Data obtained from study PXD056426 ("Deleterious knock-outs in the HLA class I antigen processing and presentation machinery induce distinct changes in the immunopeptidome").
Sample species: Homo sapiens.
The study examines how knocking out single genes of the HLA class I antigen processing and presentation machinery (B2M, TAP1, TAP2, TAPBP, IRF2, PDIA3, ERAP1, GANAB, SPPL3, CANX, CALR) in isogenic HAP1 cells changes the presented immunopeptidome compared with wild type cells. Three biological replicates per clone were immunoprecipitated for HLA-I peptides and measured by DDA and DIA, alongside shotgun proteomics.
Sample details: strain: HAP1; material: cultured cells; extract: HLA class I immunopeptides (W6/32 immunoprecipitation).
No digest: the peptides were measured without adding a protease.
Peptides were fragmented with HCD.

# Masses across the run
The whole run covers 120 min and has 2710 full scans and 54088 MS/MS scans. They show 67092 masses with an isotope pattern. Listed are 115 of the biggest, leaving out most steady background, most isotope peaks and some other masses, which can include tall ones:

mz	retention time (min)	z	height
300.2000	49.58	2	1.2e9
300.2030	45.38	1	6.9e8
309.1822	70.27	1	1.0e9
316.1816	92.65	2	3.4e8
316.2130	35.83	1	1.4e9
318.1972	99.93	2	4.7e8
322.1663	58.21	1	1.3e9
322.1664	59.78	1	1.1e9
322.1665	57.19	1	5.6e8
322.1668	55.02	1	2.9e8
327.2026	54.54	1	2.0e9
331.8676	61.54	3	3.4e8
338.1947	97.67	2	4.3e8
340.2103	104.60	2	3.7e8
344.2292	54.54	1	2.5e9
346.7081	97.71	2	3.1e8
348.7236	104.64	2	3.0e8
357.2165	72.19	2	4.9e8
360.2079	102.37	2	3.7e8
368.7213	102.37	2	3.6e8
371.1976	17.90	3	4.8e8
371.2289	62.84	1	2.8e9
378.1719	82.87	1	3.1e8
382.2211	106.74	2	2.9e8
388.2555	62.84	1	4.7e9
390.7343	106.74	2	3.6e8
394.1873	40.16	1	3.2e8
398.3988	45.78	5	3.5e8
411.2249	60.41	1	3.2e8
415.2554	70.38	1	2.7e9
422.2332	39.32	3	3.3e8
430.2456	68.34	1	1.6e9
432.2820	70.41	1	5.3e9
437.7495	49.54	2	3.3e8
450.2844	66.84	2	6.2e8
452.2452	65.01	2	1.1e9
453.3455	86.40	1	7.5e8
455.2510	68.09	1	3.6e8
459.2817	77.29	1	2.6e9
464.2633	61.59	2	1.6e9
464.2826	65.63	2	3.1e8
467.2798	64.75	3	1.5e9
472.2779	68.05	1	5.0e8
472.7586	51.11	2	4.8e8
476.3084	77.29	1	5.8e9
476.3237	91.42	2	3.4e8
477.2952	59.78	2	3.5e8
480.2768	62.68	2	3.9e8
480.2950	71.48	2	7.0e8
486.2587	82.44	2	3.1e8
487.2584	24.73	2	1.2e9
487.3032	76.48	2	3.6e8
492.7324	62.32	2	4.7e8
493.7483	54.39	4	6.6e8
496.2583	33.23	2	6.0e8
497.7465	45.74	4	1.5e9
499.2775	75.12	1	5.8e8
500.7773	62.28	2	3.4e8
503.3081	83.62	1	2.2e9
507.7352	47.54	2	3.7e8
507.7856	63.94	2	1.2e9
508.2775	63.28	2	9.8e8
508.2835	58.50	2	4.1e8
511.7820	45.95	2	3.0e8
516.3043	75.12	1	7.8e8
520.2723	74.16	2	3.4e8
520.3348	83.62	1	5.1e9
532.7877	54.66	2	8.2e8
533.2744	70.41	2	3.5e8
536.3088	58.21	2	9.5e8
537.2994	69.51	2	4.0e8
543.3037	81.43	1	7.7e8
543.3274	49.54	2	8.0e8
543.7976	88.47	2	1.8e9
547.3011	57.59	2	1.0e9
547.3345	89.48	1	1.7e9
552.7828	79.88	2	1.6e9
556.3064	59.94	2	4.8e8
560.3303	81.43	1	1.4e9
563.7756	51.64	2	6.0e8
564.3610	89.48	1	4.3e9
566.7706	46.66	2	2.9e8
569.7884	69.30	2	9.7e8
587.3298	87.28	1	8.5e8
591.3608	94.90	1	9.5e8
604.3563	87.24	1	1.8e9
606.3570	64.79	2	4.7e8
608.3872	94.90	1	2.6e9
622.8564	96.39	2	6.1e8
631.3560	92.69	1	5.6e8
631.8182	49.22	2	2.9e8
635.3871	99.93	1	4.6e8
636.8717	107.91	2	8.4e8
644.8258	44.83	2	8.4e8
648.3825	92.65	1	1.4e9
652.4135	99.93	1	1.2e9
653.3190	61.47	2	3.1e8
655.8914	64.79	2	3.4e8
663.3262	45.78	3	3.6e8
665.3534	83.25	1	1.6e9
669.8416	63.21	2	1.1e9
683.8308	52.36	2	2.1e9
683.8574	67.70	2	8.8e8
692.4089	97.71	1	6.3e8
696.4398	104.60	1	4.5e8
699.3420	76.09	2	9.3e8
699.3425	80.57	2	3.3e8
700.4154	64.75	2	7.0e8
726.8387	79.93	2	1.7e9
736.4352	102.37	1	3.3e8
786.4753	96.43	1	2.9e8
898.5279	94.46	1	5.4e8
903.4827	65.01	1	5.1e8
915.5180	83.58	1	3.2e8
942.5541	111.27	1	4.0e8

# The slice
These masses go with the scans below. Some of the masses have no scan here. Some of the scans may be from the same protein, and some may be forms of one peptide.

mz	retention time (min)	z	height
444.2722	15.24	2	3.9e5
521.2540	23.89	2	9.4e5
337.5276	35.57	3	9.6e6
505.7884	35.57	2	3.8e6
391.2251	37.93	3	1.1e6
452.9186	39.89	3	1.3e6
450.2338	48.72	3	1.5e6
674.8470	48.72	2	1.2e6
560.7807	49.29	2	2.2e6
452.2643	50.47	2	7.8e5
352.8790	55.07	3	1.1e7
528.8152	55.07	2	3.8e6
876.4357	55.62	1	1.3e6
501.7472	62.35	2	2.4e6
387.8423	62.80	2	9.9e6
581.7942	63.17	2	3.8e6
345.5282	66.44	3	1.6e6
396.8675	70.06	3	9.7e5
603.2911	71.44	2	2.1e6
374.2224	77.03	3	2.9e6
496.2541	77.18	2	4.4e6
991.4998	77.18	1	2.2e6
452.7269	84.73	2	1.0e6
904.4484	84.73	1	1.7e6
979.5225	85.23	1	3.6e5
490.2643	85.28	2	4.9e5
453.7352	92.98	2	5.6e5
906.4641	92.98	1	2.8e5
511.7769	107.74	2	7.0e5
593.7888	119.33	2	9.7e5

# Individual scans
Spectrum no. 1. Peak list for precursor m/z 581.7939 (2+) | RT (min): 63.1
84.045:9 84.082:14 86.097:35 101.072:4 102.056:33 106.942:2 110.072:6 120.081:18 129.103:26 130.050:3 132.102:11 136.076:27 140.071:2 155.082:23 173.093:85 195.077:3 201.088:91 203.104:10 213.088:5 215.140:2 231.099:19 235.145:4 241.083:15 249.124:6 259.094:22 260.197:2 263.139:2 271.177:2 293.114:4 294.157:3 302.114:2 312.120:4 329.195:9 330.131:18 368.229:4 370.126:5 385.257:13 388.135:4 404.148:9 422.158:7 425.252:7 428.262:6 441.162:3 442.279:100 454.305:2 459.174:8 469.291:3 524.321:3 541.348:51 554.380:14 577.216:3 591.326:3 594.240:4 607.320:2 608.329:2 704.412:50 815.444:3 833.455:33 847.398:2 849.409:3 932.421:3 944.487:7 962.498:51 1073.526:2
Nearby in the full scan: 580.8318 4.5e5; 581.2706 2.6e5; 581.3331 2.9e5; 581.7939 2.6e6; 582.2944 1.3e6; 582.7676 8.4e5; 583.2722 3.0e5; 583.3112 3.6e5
Peak assignments: 442.279 is y4; 201.088 is b2; 173.093 is a2; 962.498 is y8; 541.348 is y5; 704.412 is y6; 86.097 is immonium L/I; 833.455 is y7; 102.056 is immonium E; 136.076 is immonium Y; 155.082 is internal GP; 259.094 is internal EE; 231.099 is internal EE-CO; 330.131 is b3; 241.083 is internal EE-H2O; 385.257 is y3; 132.102 is y1; 84.045 is immonium E-H2O; 404.148 is internal EEY-H2O; 459.174 is b4; 422.158 is internal EEY; 944.487 is y8-H2O; 425.252 is y4-NH3; 370.126 is internal EEE-H2O; 388.135 is internal EEE; 293.114 is internal EY; 368.229 is y3-NH3; 312.120 is b3-H2O; 235.145 is internal YV-CO; 441.162 is b4-H2O; 524.321 is y5-NH3; 815.444 is y7-H2O; 271.177 is y5++; 1073.526 is y9-H2O; 263.139 is internal YV
Assignment: AEEEYVGPRL
Estimated probability: 99%
Could also be: none
From: Bystin (BYSL, Q13895)

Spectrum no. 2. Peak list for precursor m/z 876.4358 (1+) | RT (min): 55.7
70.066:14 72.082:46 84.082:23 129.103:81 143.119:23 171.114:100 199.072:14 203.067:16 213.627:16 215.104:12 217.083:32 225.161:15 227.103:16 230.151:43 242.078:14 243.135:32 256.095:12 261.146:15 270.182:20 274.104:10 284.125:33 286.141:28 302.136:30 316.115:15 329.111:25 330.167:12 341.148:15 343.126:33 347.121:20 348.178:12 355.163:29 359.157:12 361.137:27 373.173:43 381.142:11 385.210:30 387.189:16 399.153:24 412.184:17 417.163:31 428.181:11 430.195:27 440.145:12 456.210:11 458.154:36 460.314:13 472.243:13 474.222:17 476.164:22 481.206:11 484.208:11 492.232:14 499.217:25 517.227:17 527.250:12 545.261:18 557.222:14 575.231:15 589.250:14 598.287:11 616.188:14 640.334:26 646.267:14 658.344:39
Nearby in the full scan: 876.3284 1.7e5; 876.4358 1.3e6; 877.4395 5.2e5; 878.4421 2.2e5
Peak assignments: 171.114 is b2; 72.082 is immonium V; 373.173 is internal AVDS; 284.125 is internal VDS-H2O; 243.135 is y2-H2O; 385.210 is b4; 302.136 is internal VDS; 286.141 is internal AVD; 361.137 is internal SGSE; 143.119 is a2; 347.121 is internal DSGS; 270.182 is b3; 474.222 is y5-H2O; 387.189 is y4-H2O; 261.146 is y2; 492.232 is y5; 589.250 is y6-H2O; 472.243 is b5; 348.178 is y3; 256.095 is internal GSE-H2O; 359.157 is internal VDSG; 330.167 is y3-H2O; 598.287 is b7-H2O; 274.104 is internal GSE
Assignment: VAVDSGSEL
Estimated probability: 99%
Could also be: none
From: T-box transcription factor TBX3 (TBX3, O15119)

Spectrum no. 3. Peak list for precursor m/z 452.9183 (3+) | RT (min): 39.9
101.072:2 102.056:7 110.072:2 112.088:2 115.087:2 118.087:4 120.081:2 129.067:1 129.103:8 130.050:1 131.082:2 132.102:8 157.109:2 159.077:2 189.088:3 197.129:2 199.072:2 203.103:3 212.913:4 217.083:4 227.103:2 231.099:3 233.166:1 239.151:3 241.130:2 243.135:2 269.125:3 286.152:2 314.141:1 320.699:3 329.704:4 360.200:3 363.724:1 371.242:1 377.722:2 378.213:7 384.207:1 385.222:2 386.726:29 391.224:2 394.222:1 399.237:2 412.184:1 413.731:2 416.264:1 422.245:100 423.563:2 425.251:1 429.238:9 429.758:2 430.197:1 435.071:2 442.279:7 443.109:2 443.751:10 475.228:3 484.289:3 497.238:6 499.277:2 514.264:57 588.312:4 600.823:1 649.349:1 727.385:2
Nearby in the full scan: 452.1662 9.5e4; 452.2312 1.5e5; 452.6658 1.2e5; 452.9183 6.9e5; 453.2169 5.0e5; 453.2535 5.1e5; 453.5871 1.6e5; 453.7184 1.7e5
Peak assignments: 422.245 is y7++; 514.264 is b4; 102.056 is immonium E; 497.238 is b4-NH3; 588.312 is y5; 360.200 is y3; 475.228 is y4; 484.289 is internal IDVR; 269.125 is b2-NH3; 243.135 is internal EI; 413.731 is y7-NH3++; 286.152 is b2; 112.088 is immonium R-NH3; 385.222 is b6++; 499.277 is b8++; 399.237 is b3; 727.385 is y6-NH3; 600.823 is y10++; 371.242 is a3
Assignment: REIDVRIDRNA
Estimated probability: 60%
Could also be: REIDVRLDRNA [40%]
The I/L forms fit the peaks equally well.
From: Heterogeneous nuclear ribonucleoprotein M (HNRNPM, P52272) (or a close relative)

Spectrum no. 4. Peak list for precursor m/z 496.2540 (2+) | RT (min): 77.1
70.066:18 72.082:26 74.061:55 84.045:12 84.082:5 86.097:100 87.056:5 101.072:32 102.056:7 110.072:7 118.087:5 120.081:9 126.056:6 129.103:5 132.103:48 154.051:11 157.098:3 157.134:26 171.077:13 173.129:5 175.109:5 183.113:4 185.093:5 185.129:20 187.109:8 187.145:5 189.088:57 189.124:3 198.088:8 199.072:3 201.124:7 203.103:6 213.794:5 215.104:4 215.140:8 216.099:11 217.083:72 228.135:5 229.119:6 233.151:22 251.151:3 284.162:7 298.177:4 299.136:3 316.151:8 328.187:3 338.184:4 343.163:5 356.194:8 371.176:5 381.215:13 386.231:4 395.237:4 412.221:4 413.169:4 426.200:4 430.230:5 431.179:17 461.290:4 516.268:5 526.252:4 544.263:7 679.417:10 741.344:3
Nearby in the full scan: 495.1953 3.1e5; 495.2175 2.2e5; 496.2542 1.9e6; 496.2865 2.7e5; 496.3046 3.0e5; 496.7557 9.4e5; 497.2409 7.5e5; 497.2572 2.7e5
Peak assignments: 86.097 is immonium L/I; 217.083 is b2; 189.088 is a2; 74.061 is immonium T; 132.103 is y1; 72.082 is immonium V; 233.151 is y2; 431.179 is b4; 84.045 is immonium E-H2O; 216.099 is internal NT; 187.109 is internal VD-CO; 316.151 is b3; 215.140 is y2-H2O; 198.088 is internal NT-H2O; 201.124 is internal EV-CO; 102.056 is immonium E; 544.263 is b5; 229.119 is internal EV; 203.103 is internal TT; 228.135 is internal IN; 87.056 is immonium N; 516.268 is a5; 430.230 is y4-H2O; 185.093 is internal TT-H2O; 343.163 is internal DIN; 175.109 is internal TT-CO; 413.169 is b4-H2O; 526.252 is b5-H2O; 215.104 is internal VD; 328.187 is internal VDI; 741.344 is b7-H2O; 199.072 is b2-H2O
Assignment: SEVDINTTL
Estimated probability: 99%
Could also be: none
From: Exportin-4 (XPO4, Q9C0E2)

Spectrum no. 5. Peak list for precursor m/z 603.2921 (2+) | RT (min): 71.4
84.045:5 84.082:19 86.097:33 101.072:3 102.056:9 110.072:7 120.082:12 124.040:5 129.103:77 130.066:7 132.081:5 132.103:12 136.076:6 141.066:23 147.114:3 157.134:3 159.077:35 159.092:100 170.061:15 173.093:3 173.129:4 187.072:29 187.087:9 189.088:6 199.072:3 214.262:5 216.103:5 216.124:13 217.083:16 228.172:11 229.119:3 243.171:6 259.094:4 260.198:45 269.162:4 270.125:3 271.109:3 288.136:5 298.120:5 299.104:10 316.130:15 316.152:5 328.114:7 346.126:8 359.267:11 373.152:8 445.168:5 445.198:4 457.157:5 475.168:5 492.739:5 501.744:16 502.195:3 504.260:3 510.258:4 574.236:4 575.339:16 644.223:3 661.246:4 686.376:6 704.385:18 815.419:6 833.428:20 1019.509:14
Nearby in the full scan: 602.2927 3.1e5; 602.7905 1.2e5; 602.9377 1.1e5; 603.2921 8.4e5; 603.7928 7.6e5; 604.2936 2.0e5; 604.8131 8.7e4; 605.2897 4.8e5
Peak assignments: 159.092 is immonium W; 260.198 is y2; 159.077 is a2; 86.097 is immonium L/I; 187.072 is b2; 833.428 is y7; 84.082 is immonium K-NH3; 704.385 is y6; 575.339 is y5; 217.083 is internal ES; 501.744 is y8-NH3++; 316.130 is internal EW; 1019.509 is y8; 132.103 is y1; 359.267 is y3; 228.172 is internal VK; 102.056 is immonium E; 346.126 is internal EES; 373.152 is b3; 328.114 is internal EES-H2O; 243.171 is y2-NH3; 686.376 is y6-H2O; 189.088 is internal ES-CO; 815.419 is y7-H2O; 288.136 is internal EW-CO; 475.168 is internal EESE; 84.045 is immonium E-H2O; 316.152 is internal SEV; 298.120 is internal EW-H2O; 510.258 is y8++; 445.198 is internal ESEV; 259.094 is internal EE; 199.072 is internal ES-H2O; 502.195 is b4; 229.119 is internal EV
Assignment: GEWEESEVKL
Estimated probability: 99%
Could also be: none
From: Neuroblast differentiation-associated protein AHNAK (AHNAK, Q09666)

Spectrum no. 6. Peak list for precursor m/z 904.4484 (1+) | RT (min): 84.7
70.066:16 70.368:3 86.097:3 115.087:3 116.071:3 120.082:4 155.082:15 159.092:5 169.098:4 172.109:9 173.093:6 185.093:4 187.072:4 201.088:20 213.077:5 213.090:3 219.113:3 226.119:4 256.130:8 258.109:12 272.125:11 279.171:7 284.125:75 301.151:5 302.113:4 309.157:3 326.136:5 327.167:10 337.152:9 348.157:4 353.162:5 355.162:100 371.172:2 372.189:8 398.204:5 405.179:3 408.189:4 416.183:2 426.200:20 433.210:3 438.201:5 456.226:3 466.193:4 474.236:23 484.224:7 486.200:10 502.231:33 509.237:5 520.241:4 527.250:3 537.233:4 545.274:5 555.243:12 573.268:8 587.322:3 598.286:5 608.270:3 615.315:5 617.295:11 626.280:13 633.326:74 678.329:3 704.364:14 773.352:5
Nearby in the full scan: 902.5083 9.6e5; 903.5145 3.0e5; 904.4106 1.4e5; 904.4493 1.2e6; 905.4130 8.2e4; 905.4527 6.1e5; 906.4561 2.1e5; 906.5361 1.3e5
Peak assignments: 355.162 is internal EAPG; 284.125 is internal PGE; 633.326 is y6; 502.231 is internal PGEAF; 426.200 is b5; 201.088 is b2; 70.066 is immonium P; 704.364 is y7; 626.280 is b7; 555.243 is b6; 258.109 is internal GEA; 272.125 is b3; 279.171 is y2; 173.093 is a2; 615.315 is y6-H2O; 398.204 is a5; 773.352 is b8; 598.286 is a7; 537.233 is b6-H2O; 408.189 is b5-H2O; 226.119 is internal APG; 120.082 is immonium F; 348.157 is internal EAF; 608.270 is b7-H2O; 527.250 is a6; 405.179 is internal GEAF; 86.097 is immonium L/I
Assignment: AEAPGEAFL
Estimated probability: 99%
Could also be: none
From: Serine/threonine-protein kinase 35 (STK35, Q8TDR2)

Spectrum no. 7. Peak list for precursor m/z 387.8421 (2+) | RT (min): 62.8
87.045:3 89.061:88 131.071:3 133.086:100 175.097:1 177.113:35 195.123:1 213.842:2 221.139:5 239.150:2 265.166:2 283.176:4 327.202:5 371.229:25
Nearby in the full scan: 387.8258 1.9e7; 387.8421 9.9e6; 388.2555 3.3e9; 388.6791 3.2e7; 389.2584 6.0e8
Peak assignments: nothing assigned
Assignment: unidentified

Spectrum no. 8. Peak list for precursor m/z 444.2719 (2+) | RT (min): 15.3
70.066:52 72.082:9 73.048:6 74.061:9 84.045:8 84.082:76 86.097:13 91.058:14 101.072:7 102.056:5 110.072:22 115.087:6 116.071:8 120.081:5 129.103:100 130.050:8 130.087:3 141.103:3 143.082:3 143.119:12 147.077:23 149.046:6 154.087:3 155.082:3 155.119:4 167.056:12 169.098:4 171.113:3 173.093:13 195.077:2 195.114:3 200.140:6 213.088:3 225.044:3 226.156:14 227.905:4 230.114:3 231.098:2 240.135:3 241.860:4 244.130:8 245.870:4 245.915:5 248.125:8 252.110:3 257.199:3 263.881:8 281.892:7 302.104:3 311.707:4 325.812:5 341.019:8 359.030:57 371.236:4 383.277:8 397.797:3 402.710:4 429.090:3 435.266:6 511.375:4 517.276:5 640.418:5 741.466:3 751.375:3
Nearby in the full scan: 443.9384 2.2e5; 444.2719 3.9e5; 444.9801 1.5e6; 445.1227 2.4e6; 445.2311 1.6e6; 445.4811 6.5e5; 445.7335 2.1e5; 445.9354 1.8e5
Peak assignments: nothing assigned
Assignment: no peptide assigned

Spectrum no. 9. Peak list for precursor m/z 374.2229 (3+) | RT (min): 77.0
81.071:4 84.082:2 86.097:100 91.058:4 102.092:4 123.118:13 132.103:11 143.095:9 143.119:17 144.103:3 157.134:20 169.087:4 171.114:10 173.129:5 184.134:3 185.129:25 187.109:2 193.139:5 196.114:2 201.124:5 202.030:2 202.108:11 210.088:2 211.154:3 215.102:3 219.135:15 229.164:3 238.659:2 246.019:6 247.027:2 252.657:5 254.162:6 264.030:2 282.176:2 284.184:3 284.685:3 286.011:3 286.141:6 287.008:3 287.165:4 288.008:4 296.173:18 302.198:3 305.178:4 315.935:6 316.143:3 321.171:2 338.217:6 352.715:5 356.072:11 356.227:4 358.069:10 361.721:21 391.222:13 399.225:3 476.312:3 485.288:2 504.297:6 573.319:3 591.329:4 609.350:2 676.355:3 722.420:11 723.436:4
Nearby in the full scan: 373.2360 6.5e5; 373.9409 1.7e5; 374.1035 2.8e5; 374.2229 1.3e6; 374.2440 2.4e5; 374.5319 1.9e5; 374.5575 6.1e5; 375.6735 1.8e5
Peak assignments: 86.097 is immonium L/I; 185.129 is b2; 361.721 is y6++; 157.134 is a2; 143.119 is internal AV-CO; 219.135 is y2; 391.222 is internal PRH; 132.103 is y1; 171.114 is internal AV; 286.141 is internal AVD; 254.162 is internal PR; 352.715 is y6-H2O++; 201.124 is y2-H2O; 215.102 is internal VD; 399.225 is b4; 187.109 is internal VD-CO
Assignment: IAVDPRHLSL
Estimated probability: 90%
Could also be: none
From: DNA-directed RNA polymerase I subunit RPA1 (POLR1A, O95602)

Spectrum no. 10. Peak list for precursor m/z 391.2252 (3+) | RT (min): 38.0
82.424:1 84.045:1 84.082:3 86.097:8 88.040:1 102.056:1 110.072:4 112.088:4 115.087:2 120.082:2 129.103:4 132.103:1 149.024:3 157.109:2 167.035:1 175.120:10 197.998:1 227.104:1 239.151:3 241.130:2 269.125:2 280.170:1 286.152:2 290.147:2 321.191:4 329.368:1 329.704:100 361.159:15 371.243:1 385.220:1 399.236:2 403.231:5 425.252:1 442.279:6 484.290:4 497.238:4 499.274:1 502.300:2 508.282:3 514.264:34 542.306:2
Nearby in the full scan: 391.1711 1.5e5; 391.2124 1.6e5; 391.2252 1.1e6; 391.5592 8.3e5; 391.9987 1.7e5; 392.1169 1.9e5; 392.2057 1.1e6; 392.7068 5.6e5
Peak assignments: 329.704 is y5++; 514.264 is b4; 175.120 is y1; 86.097 is immonium L/I; 403.231 is y3; 497.238 is b4-NH3; 321.191 is y5-NH3++; 112.088 is immonium R-NH3; 484.290 is internal IDVR; 508.282 is y8++; 399.236 is b3; 542.306 is y4-NH3; 286.152 is b2; 157.109 is y1-H2O; 269.125 is b2-NH3; 290.147 is y2; 84.045 is immonium E-H2O; 385.220 is b6++; 499.274 is b8++; 371.243 is a3; 88.040 is immonium D; 280.170 is y4++; 102.056 is immonium E
Assignment: REIDVRIDR
Estimated probability: 60%
Could also be: REIDVRLDR [40%]
The I/L forms fit the peaks equally well.
From: Heterogeneous nuclear ribonucleoprotein M (HNRNPM, P52272) (or a close relative)

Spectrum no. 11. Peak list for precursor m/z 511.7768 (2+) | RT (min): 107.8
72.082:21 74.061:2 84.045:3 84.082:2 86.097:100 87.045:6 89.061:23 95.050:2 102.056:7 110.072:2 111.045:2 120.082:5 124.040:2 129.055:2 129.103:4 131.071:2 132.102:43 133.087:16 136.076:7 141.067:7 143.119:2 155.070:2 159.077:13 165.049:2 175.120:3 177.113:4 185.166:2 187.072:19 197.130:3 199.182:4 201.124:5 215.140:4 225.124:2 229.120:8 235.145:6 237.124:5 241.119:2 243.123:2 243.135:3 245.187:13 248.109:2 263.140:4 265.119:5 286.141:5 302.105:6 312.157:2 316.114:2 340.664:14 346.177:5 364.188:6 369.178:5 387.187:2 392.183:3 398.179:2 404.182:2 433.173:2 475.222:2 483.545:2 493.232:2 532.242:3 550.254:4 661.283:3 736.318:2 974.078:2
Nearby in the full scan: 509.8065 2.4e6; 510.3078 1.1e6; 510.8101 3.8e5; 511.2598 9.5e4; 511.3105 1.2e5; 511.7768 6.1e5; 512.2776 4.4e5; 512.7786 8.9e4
Peak assignments: 86.097 is immonium L/I; 132.102 is y1; 72.082 is immonium V; 187.072 is b2; 159.077 is a2; 245.187 is y2; 229.120 is internal EV; 136.076 is immonium Y; 102.056 is immonium E; 235.145 is internal YV-CO; 364.188 is internal VTY; 346.177 is internal VTY-H2O; 286.141 is b3; 201.124 is internal VT; 265.119 is internal TY; 369.178 is b4-H2O; 237.124 is internal TY-CO; 550.254 is b5; 263.140 is internal YV; 215.140 is internal EL-CO; 84.045 is immonium E-H2O; 243.135 is internal EL; 392.183 is internal YVE; 532.242 is b5-H2O; 225.124 is internal EL-H2O; 387.187 is b4; 493.232 is internal EVTY; 74.061 is immonium T
Assignment: GEVTYVELL
Estimated probability: 99%
Could also be: none
From: Heterogeneous nuclear ribonucleoprotein M (HNRNPM, P52272)

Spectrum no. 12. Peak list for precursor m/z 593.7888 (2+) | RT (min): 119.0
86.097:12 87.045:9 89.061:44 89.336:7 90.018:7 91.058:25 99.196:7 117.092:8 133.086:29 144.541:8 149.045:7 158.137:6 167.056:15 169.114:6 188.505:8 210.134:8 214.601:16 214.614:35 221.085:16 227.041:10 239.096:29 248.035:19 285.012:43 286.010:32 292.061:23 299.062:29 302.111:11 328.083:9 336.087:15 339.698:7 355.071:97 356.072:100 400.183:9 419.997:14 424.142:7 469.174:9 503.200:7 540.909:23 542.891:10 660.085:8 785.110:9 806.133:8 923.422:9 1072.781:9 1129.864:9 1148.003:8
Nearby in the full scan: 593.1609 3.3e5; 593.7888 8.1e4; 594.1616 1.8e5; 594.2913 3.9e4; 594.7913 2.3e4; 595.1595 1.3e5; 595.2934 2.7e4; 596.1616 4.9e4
Peak assignments: nothing assigned
Assignment: none found

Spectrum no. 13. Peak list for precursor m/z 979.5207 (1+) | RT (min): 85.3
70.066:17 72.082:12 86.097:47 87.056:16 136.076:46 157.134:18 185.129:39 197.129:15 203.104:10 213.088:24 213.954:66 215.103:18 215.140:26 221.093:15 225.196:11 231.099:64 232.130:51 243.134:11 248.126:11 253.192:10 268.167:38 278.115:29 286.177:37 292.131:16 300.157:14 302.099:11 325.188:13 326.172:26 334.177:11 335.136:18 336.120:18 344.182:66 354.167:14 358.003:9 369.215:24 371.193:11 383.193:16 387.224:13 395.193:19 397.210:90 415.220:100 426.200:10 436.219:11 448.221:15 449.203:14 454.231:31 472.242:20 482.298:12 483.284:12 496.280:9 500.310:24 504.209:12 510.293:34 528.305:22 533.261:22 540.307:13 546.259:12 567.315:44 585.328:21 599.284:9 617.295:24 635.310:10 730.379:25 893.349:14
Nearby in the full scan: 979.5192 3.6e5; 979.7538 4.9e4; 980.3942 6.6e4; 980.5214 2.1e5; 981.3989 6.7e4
Peak assignments: 415.220 is b4; 397.210 is b4-H2O; 344.182 is internal LTE; 232.130 is y2; 86.097 is immonium L/I; 136.076 is immonium Y; 567.315 is b6-H2O; 185.129 is b2; 286.177 is b3; 510.293 is b5-H2O; 326.172 is internal LTE-H2O; 730.379 is b7-H2O; 500.310 is a5; 528.305 is b5; 585.328 is b6; 395.193 is y3; 335.136 is internal GYN; 157.134 is a2; 87.056 is immonium N; 448.221 is internal LGYN; 300.157 is internal ELG; 387.224 is a4; 72.082 is immonium V; 334.177 is internal LGY
Assignment: ALTELGYNV
Estimated probability: 90%
Could also be: none
From: Transmembrane protein 60 (TMEM60, Q9H2L4)

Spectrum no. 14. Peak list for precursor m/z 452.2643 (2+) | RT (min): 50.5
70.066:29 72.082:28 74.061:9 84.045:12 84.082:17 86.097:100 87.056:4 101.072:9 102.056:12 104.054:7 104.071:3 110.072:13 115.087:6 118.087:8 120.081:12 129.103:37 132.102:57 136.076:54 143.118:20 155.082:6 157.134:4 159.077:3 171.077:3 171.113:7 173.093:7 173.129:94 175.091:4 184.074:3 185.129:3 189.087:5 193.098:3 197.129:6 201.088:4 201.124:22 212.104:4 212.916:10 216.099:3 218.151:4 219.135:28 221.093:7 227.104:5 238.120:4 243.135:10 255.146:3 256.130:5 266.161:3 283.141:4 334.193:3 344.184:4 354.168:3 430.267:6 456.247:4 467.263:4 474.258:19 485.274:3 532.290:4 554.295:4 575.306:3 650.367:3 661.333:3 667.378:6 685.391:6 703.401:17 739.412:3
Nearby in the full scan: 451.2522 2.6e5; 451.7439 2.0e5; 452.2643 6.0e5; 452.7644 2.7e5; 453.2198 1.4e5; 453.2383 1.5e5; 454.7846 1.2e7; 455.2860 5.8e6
Peak assignments: 86.097 is immonium L/I; 173.129 is a2; 132.102 is y1; 70.066 is immonium P; 219.135 is y2; 201.124 is b2; 474.258 is y5; 703.401 is y7; 84.082 is immonium K-NH3; 74.061 is immonium T; 685.391 is b7; 667.378 is b7-H2O; 430.267 is b4; 155.082 is internal PG; 256.130 is internal TPG; 189.087 is internal TS; 238.120 is internal TPG-H2O; 456.247 is y5-H2O; 334.193 is b7-H2O++; 171.077 is internal TS-H2O; 159.077 is internal GT; 575.306 is y6
Assignment: SLKTPGTSL
Estimated probability: 99%
Could also be: none
From: Putative Polycomb group protein ASXL2 (ASXL2, Q76L83)

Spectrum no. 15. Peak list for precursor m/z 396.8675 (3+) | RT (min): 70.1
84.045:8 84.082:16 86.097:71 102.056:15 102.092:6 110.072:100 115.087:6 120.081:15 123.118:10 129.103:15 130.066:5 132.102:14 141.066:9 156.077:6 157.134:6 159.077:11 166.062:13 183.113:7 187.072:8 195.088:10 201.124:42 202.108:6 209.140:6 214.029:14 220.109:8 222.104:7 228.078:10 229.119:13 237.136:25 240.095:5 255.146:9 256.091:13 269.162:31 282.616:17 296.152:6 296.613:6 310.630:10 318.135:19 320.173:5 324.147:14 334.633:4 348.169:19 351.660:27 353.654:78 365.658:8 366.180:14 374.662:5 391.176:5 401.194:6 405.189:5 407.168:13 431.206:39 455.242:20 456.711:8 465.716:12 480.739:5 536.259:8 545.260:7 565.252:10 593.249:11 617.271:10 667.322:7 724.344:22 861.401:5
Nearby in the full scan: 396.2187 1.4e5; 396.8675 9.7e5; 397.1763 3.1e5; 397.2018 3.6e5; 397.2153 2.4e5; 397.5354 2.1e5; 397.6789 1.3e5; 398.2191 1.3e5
Peak assignments: 110.072 is immonium H; 86.097 is immonium L/I; 201.124 is a2; 431.206 is y7++; 269.162 is y2; 724.344 is y6; 455.242 is y3; 348.169 is internal EVH-H2O; 102.056 is immonium E; 366.180 is internal EVH; 132.102 is y1; 407.168 is internal HGPD; 229.119 is b2; 536.259 is y9-H2O++; 84.045 is immonium E-H2O; 545.260 is y9++; 667.322 is y5; 480.739 is y8++; 861.401 is y7
Assignment: VEVHGPDWHL
Estimated probability: 99%
Could also be: none
From: Neuroblast differentiation-associated protein AHNAK (AHNAK, Q09666)

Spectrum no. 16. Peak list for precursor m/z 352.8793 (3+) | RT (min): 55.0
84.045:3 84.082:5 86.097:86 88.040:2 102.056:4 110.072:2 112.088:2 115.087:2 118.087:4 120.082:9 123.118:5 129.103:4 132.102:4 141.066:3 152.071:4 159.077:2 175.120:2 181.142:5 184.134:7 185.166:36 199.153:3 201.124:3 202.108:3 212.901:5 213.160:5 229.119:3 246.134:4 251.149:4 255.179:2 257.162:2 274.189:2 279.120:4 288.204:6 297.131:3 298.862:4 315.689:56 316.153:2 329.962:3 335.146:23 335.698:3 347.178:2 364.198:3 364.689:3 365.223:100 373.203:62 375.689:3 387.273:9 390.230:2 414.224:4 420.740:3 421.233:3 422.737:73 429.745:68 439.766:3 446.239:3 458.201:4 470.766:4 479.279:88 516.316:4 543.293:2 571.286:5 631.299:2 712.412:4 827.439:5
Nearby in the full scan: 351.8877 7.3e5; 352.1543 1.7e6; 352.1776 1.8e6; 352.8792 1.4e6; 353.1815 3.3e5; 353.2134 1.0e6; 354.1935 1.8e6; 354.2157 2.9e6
Peak assignments: 365.223 is y6++; 479.279 is y8++; 86.097 is immonium L/I; 422.737 is y7++; 185.166 is a2; 387.273 is y3; 213.160 is b2; 827.439 is y7-NH3; 414.224 is y7-NH3++; 516.316 is y4; 470.766 is y8-NH3++; 712.412 is y6-NH3; 458.201 is internal DGRE; 118.087 is y1; 102.056 is immonium E; 201.124 is internal LD-CO; 229.119 is internal LD; 84.045 is immonium E-H2O; 88.040 is immonium D; 112.088 is immonium R-NH3; 257.162 is y2-NH3; 274.189 is y2
Assignment: VLDGRELRV
Estimated probability: 99%
Could also be: none
From: Serine/arginine-rich splicing factor 2 (SRSF2, Q01130)

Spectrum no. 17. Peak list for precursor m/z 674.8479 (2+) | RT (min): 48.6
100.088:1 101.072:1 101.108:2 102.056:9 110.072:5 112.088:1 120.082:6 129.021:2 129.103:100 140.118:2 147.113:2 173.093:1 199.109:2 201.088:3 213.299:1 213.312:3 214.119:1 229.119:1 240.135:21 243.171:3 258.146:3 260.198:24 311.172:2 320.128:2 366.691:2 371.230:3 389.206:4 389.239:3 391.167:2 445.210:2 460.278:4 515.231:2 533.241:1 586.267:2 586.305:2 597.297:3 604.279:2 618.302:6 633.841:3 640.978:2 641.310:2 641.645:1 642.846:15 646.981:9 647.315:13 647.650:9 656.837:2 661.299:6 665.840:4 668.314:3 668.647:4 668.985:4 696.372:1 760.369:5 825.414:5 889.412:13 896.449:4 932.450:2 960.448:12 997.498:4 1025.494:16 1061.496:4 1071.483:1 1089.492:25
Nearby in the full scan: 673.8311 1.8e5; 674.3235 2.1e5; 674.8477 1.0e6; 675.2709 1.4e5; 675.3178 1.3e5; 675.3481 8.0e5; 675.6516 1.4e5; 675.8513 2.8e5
Peak assignments: 1089.492 is b9; 260.198 is y2; 1025.494 is b9-CH4SO; 642.846 is p-CH4SO++; 889.412 is b7; 960.448 is b8; 102.056 is immonium E; 661.299 is b5; 760.369 is b6; 825.414 is b7-CH4SO; 896.449 is b8-CH4SO; 665.840 is p-H2O++; 1061.496 is y9-H2O; 460.278 is y4; 243.171 is y2-NH3; 371.230 is y3-H2O; 597.297 is b5-CH4SO; 389.239 is y3; 932.450 is a8; 445.210 is b7++; 101.108 is immonium K; 1071.483 is b9-H2O; 112.088 is immonium R-NH3; 696.372 is b6-CH4SO
Assignment: RLM[+15.9949]EDVEAEKL
Estimated probability: 99%
Could also be: none
From: Inactive glycosyltransferase 25 family member 3 (CERCAM, Q5T4B2)

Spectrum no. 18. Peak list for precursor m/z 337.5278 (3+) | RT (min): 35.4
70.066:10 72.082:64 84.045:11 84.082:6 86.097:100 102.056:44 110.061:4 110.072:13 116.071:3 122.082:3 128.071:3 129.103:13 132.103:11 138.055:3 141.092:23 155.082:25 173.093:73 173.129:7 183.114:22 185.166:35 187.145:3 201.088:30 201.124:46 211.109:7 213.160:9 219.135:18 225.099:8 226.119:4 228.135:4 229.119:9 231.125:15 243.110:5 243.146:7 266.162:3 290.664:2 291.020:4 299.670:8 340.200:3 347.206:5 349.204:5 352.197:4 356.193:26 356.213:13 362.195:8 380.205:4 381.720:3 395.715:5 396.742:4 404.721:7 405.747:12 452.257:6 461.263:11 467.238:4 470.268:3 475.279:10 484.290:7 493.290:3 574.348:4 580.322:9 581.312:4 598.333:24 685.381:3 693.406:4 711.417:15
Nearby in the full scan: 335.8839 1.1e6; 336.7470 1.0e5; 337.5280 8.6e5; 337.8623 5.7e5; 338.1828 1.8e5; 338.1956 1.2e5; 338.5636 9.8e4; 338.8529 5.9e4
Peak assignments: 86.097 is immonium L/I; 173.093 is a2; 72.082 is immonium V; 201.124 is y2-H2O; 102.056 is immonium E; 185.166 is internal VL-CO; 201.088 is b2; 356.193 is y3; 598.333 is y5; 219.135 is y2; 711.417 is y6; 356.213 is y6++; 110.072 is immonium H; 405.747 is y7++; 84.045 is immonium E-H2O; 461.263 is y8-H2O++; 132.103 is y1; 580.322 is y5-H2O; 213.160 is internal VL; 229.119 is internal EV; 299.670 is y5++; 225.099 is internal HS; 484.290 is y4; 211.109 is internal EV-H2O; 243.146 is internal NK; 84.082 is immonium K-NH3; 347.206 is y6-H2O++; 380.205 is internal NKH; 467.238 is internal NKHS; 693.406 is y6-H2O; 581.312 is y5-NH3; 228.135 is internal LN; 396.742 is y7-H2O++; 470.268 is y8++; 493.290 is internal LNKH; 266.162 is internal KH; 290.664 is y5-H2O++
Assignment: AEVLNKHSL
Estimated probability: 99%
Could also be: none
From: Heterogeneous nuclear ribonucleoprotein M (HNRNPM, P52272)

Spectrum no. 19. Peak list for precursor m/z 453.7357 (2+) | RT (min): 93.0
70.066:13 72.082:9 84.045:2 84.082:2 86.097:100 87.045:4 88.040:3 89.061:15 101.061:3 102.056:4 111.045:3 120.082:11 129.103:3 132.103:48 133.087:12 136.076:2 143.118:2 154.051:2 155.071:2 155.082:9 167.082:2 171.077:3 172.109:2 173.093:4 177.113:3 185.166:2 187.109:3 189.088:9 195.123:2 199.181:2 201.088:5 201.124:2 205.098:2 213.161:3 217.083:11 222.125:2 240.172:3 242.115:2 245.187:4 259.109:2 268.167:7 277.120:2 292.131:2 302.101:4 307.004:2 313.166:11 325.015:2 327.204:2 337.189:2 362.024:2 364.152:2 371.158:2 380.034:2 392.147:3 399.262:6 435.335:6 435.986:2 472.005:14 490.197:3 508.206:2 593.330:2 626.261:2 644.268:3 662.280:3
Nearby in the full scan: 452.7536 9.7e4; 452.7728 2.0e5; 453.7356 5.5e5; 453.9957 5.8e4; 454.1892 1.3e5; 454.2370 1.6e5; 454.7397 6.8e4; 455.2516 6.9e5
Peak assignments: 86.097 is immonium L/I; 132.103 is y1; 70.066 is immonium P; 120.082 is immonium F; 217.083 is b2; 155.082 is internal PG; 189.088 is a2; 268.167 is internal PGL; 399.262 is y4; 245.187 is y2; 102.056 is immonium E; 644.268 is b7-H2O; 662.280 is b7; 490.197 is b5-H2O; 242.115 is internal GSP; 277.120 is internal EF; 84.045 is immonium E-H2O; 508.206 is b5; 364.152 is b3; 259.109 is internal EF-H2O; 292.131 is internal FGS; 205.098 is internal FG
Assignment: SEFGSPGLL
Estimated probability: 99%
Could also be: none
From: Microtubule-associated protein 1S (MAP1S, Q66K74)

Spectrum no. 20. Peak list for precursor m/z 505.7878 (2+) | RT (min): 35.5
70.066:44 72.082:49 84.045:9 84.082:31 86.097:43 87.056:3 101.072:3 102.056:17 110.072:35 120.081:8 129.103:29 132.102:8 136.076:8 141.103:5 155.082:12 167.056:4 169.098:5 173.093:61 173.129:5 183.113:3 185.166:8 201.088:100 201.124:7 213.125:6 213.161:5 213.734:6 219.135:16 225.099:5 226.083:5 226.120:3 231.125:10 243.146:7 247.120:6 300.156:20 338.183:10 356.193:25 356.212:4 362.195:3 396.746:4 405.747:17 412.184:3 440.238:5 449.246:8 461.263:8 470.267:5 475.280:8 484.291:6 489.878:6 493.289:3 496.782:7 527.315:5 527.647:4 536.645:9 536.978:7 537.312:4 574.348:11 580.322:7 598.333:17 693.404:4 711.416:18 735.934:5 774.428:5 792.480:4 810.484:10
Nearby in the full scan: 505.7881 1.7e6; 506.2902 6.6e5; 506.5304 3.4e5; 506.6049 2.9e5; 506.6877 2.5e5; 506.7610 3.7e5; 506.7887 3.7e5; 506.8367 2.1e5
Same neutral mass as scan 18, in a different charge state and at about the same time. Shared peaks include that scan's y2, y3, y4, y5, y6, y6++, y7++ and y8++.
Peak assignments: 201.088 is b2; 173.093 is a2; 72.082 is immonium V; 86.097 is immonium L/I; 110.072 is immonium H; 84.082 is immonium K-NH3; 356.193 is y3; 300.156 is b3; 711.416 is y6; 102.056 is immonium E; 405.747 is y7++; 598.333 is y5; 219.135 is y2; 338.183 is y3-H2O; 810.484 is y7; 84.045 is immonium E-H2O; 185.166 is internal VL-CO; 132.102 is y1; 461.263 is y8-H2O++; 243.146 is internal NK; 580.322 is y5-H2O; 201.124 is y2-H2O; 496.782 is p-H2O++; 484.291 is y4; 213.161 is internal VL; 774.428 is b7-H2O; 225.099 is internal HS; 440.238 is b8++; 470.267 is y8++; 693.404 is y6-H2O; 792.480 is y7-H2O; 396.746 is y7-H2O++; 356.212 is y6++; 87.056 is immonium N; 493.289 is internal LNKH
Assignment: AEVLNKHSL
Estimated probability: 99%
Could also be: none
From: Heterogeneous nuclear ribonucleoprotein M (HNRNPM, P52272)

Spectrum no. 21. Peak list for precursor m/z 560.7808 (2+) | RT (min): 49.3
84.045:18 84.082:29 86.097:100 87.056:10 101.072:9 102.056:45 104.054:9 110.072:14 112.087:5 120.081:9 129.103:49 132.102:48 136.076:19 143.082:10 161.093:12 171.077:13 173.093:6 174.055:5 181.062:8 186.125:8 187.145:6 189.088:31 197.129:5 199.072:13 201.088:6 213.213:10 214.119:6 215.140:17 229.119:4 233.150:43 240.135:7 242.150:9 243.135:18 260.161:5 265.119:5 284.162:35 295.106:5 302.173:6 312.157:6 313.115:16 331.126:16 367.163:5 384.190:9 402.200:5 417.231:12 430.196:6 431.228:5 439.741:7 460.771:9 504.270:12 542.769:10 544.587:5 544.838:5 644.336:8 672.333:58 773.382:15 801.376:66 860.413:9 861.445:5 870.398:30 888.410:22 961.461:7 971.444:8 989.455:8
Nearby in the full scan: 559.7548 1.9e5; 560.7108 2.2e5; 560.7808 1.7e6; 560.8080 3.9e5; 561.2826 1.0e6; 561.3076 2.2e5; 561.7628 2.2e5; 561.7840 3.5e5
Peak assignments: 86.097 is immonium L/I; 801.376 is b7; 672.333 is b6; 132.102 is y1; 102.056 is immonium E; 233.150 is y2; 189.088 is internal ST; 870.398 is b8-H2O; 888.410 is b8; 84.045 is immonium E-H2O; 243.135 is internal EL; 215.140 is y2-H2O; 773.382 is a7; 171.077 is internal ST-H2O; 161.093 is internal ST-CO; 860.413 is a8; 971.444 is b9-H2O; 989.455 is b9; 644.336 is a6; 961.461 is a9; 302.173 is y3-H2O; 112.087 is immonium R-NH3
Assignment: RESGELESTL
Estimated probability: 99%
Could also be: none
From: Eukaryotic translation initiation factor 2-alpha kinase 1 (EIF2AK1, Q9BQI3)

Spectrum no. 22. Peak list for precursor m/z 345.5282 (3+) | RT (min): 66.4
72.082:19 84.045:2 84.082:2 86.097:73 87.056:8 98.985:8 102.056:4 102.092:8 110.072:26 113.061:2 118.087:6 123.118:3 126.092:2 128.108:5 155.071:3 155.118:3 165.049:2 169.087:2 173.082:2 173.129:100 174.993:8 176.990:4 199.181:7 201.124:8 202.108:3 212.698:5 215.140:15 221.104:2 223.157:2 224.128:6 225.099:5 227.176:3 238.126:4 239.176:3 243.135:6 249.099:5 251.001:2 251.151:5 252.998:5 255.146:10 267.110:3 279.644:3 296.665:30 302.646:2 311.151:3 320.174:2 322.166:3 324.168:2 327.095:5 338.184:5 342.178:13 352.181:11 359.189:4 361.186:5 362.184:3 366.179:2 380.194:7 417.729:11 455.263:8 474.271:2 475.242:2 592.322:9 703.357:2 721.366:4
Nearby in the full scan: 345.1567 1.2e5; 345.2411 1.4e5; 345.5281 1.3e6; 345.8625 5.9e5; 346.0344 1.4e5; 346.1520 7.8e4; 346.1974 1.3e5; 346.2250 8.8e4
Peak assignments: 173.129 is a2; 86.097 is immonium L/I; 296.665 is y5++; 110.072 is immonium H; 72.082 is immonium V; 215.140 is internal LE-CO; 342.178 is y3; 352.181 is y6-H2O++; 417.729 is y7++; 255.146 is y2; 592.322 is y5; 455.263 is y4; 201.124 is b2; 199.181 is internal LL-CO; 380.194 is internal LEH; 118.087 is y1; 243.135 is internal LE; 225.099 is internal SH; 251.151 is internal HL; 361.186 is y6++; 338.184 is internal HLS; 249.099 is internal EH-H2O; 102.056 is immonium E; 721.366 is y6; 267.110 is internal EH; 362.184 is internal LEH-H2O; 227.176 is internal LL; 320.174 is internal HLS-H2O; 324.168 is y3-H2O; 84.045 is immonium E-H2O; 223.157 is internal HL-CO; 475.242 is internal HLSH; 474.271 is y8++; 703.357 is y6-H2O
Assignment: SLLEHLSHV
Estimated probability: 99%
Could also be: none
From: Eukaryotic translation initiation factor 2-alpha kinase 1 (EIF2AK1, Q9BQI3)

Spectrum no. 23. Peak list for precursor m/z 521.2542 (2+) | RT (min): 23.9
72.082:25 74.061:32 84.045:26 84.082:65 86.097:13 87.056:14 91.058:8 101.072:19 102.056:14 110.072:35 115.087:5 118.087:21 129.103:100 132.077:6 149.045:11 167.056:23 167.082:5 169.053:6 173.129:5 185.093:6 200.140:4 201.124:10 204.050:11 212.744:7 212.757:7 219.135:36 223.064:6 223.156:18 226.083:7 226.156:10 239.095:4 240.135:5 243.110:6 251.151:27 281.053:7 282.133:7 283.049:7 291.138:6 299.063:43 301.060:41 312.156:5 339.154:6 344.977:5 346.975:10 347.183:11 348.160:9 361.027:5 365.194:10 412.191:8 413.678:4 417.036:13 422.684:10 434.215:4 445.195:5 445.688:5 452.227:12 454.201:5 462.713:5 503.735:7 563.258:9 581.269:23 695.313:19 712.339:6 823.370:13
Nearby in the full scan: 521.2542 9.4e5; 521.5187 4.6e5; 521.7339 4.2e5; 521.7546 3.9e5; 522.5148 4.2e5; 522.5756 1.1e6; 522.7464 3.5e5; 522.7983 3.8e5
Peak assignments: 219.135 is y2; 110.072 is immonium H; 74.061 is immonium T; 251.151 is b2; 84.045 is immonium E-H2O; 72.082 is immonium V; 581.269 is b5; 118.087 is y1; 101.072 is immonium Q; 695.313 is b6; 223.156 is a2; 87.056 is immonium N; 102.056 is immonium E; 86.097 is immonium L/I; 823.370 is b7; 452.227 is b4; 347.183 is b3-H2O; 365.194 is b3; 201.124 is y2-H2O; 348.160 is b6++; 563.258 is b5-H2O; 412.191 is b7++; 282.133 is b5-H2O++; 339.154 is b6-H2O++; 291.138 is b5++; 454.201 is b8-NH3++; 462.713 is b8++; 434.215 is b4-H2O
Assignment: HLNSENQTV
Estimated probability: 99%
Could also be: none
From: Zinc transporter ZIP10 (SLC39A10, Q9ULF5)

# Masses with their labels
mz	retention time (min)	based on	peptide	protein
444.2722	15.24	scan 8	not assigned	-
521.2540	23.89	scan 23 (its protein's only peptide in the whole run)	HLNSENQTV	SLC39A10 (rests on one peptide)
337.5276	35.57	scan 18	AEVLNKHSL	HNRNPM
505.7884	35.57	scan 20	AEVLNKHSL	HNRNPM
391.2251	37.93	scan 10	REIDVRIDR (I or L uncertain)	HNRNPM (or a close relative)
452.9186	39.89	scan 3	REIDVRIDRNA (I or L uncertain)	HNRNPM (or a close relative)
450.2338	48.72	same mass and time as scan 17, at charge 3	RLM[+15.9949]EDVEAEKL	CERCAM
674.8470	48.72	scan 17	RLM[+15.9949]EDVEAEKL	CERCAM
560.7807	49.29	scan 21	RESGELESTL	EIF2AK1
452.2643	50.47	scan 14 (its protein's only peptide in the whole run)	SLKTPGTSL	ASXL2 (rests on one peptide)
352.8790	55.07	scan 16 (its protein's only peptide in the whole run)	VLDGRELRV	SRSF2 (rests on one peptide)
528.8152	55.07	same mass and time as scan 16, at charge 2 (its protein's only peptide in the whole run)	VLDGRELRV	SRSF2 (rests on one peptide)
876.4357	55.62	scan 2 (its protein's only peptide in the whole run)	VAVDSGSEL	TBX3 (rests on one peptide)
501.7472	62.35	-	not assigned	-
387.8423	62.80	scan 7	not assigned	-
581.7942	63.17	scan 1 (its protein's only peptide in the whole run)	AEEEYVGPRL	BYSL (rests on one peptide)
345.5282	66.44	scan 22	SLLEHLSHV	EIF2AK1
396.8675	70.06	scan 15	VEVHGPDWHL	AHNAK
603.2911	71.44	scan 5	GEWEESEVKL	AHNAK
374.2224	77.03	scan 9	IAVDPRHLSL	POLR1A
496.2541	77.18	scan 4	SEVDINTTL	XPO4
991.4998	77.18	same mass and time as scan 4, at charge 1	SEVDINTTL	XPO4
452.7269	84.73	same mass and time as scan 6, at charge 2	AEAPGEAFL	STK35
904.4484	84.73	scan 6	AEAPGEAFL	STK35
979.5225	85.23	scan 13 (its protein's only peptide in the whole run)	ALTELGYNV	TMEM60 (rests on one peptide)
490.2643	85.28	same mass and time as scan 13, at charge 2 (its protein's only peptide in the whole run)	ALTELGYNV	TMEM60 (rests on one peptide)
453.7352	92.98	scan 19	SEFGSPGLL	MAP1S
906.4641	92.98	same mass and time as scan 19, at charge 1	SEFGSPGLL	MAP1S
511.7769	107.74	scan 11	GEVTYVELL	HNRNPM
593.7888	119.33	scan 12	not assigned	-

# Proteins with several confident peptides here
- Scans 3, 10, 11, 18 and 20: 4 peptides of Heterogeneous nuclear ribonucleoprotein M (HNRNPM, P52272). These scans cover residues 96-104, 129-137 and 720-730 of its 730 residues. 2 of the peptides could also come from a close relative.
- Scans 5 and 15: 2 peptides of Neuroblast differentiation-associated protein AHNAK (AHNAK, Q09666). These scans cover residues 1499-1508 and 5698-5707 of its 5890 residues.
- Scans 21 and 22: 2 peptides of Eukaryotic translation initiation factor 2-alpha kinase 1 (EIF2AK1, Q9BQI3). These scans cover residues 71-79 and 314-323 of its 630 residues.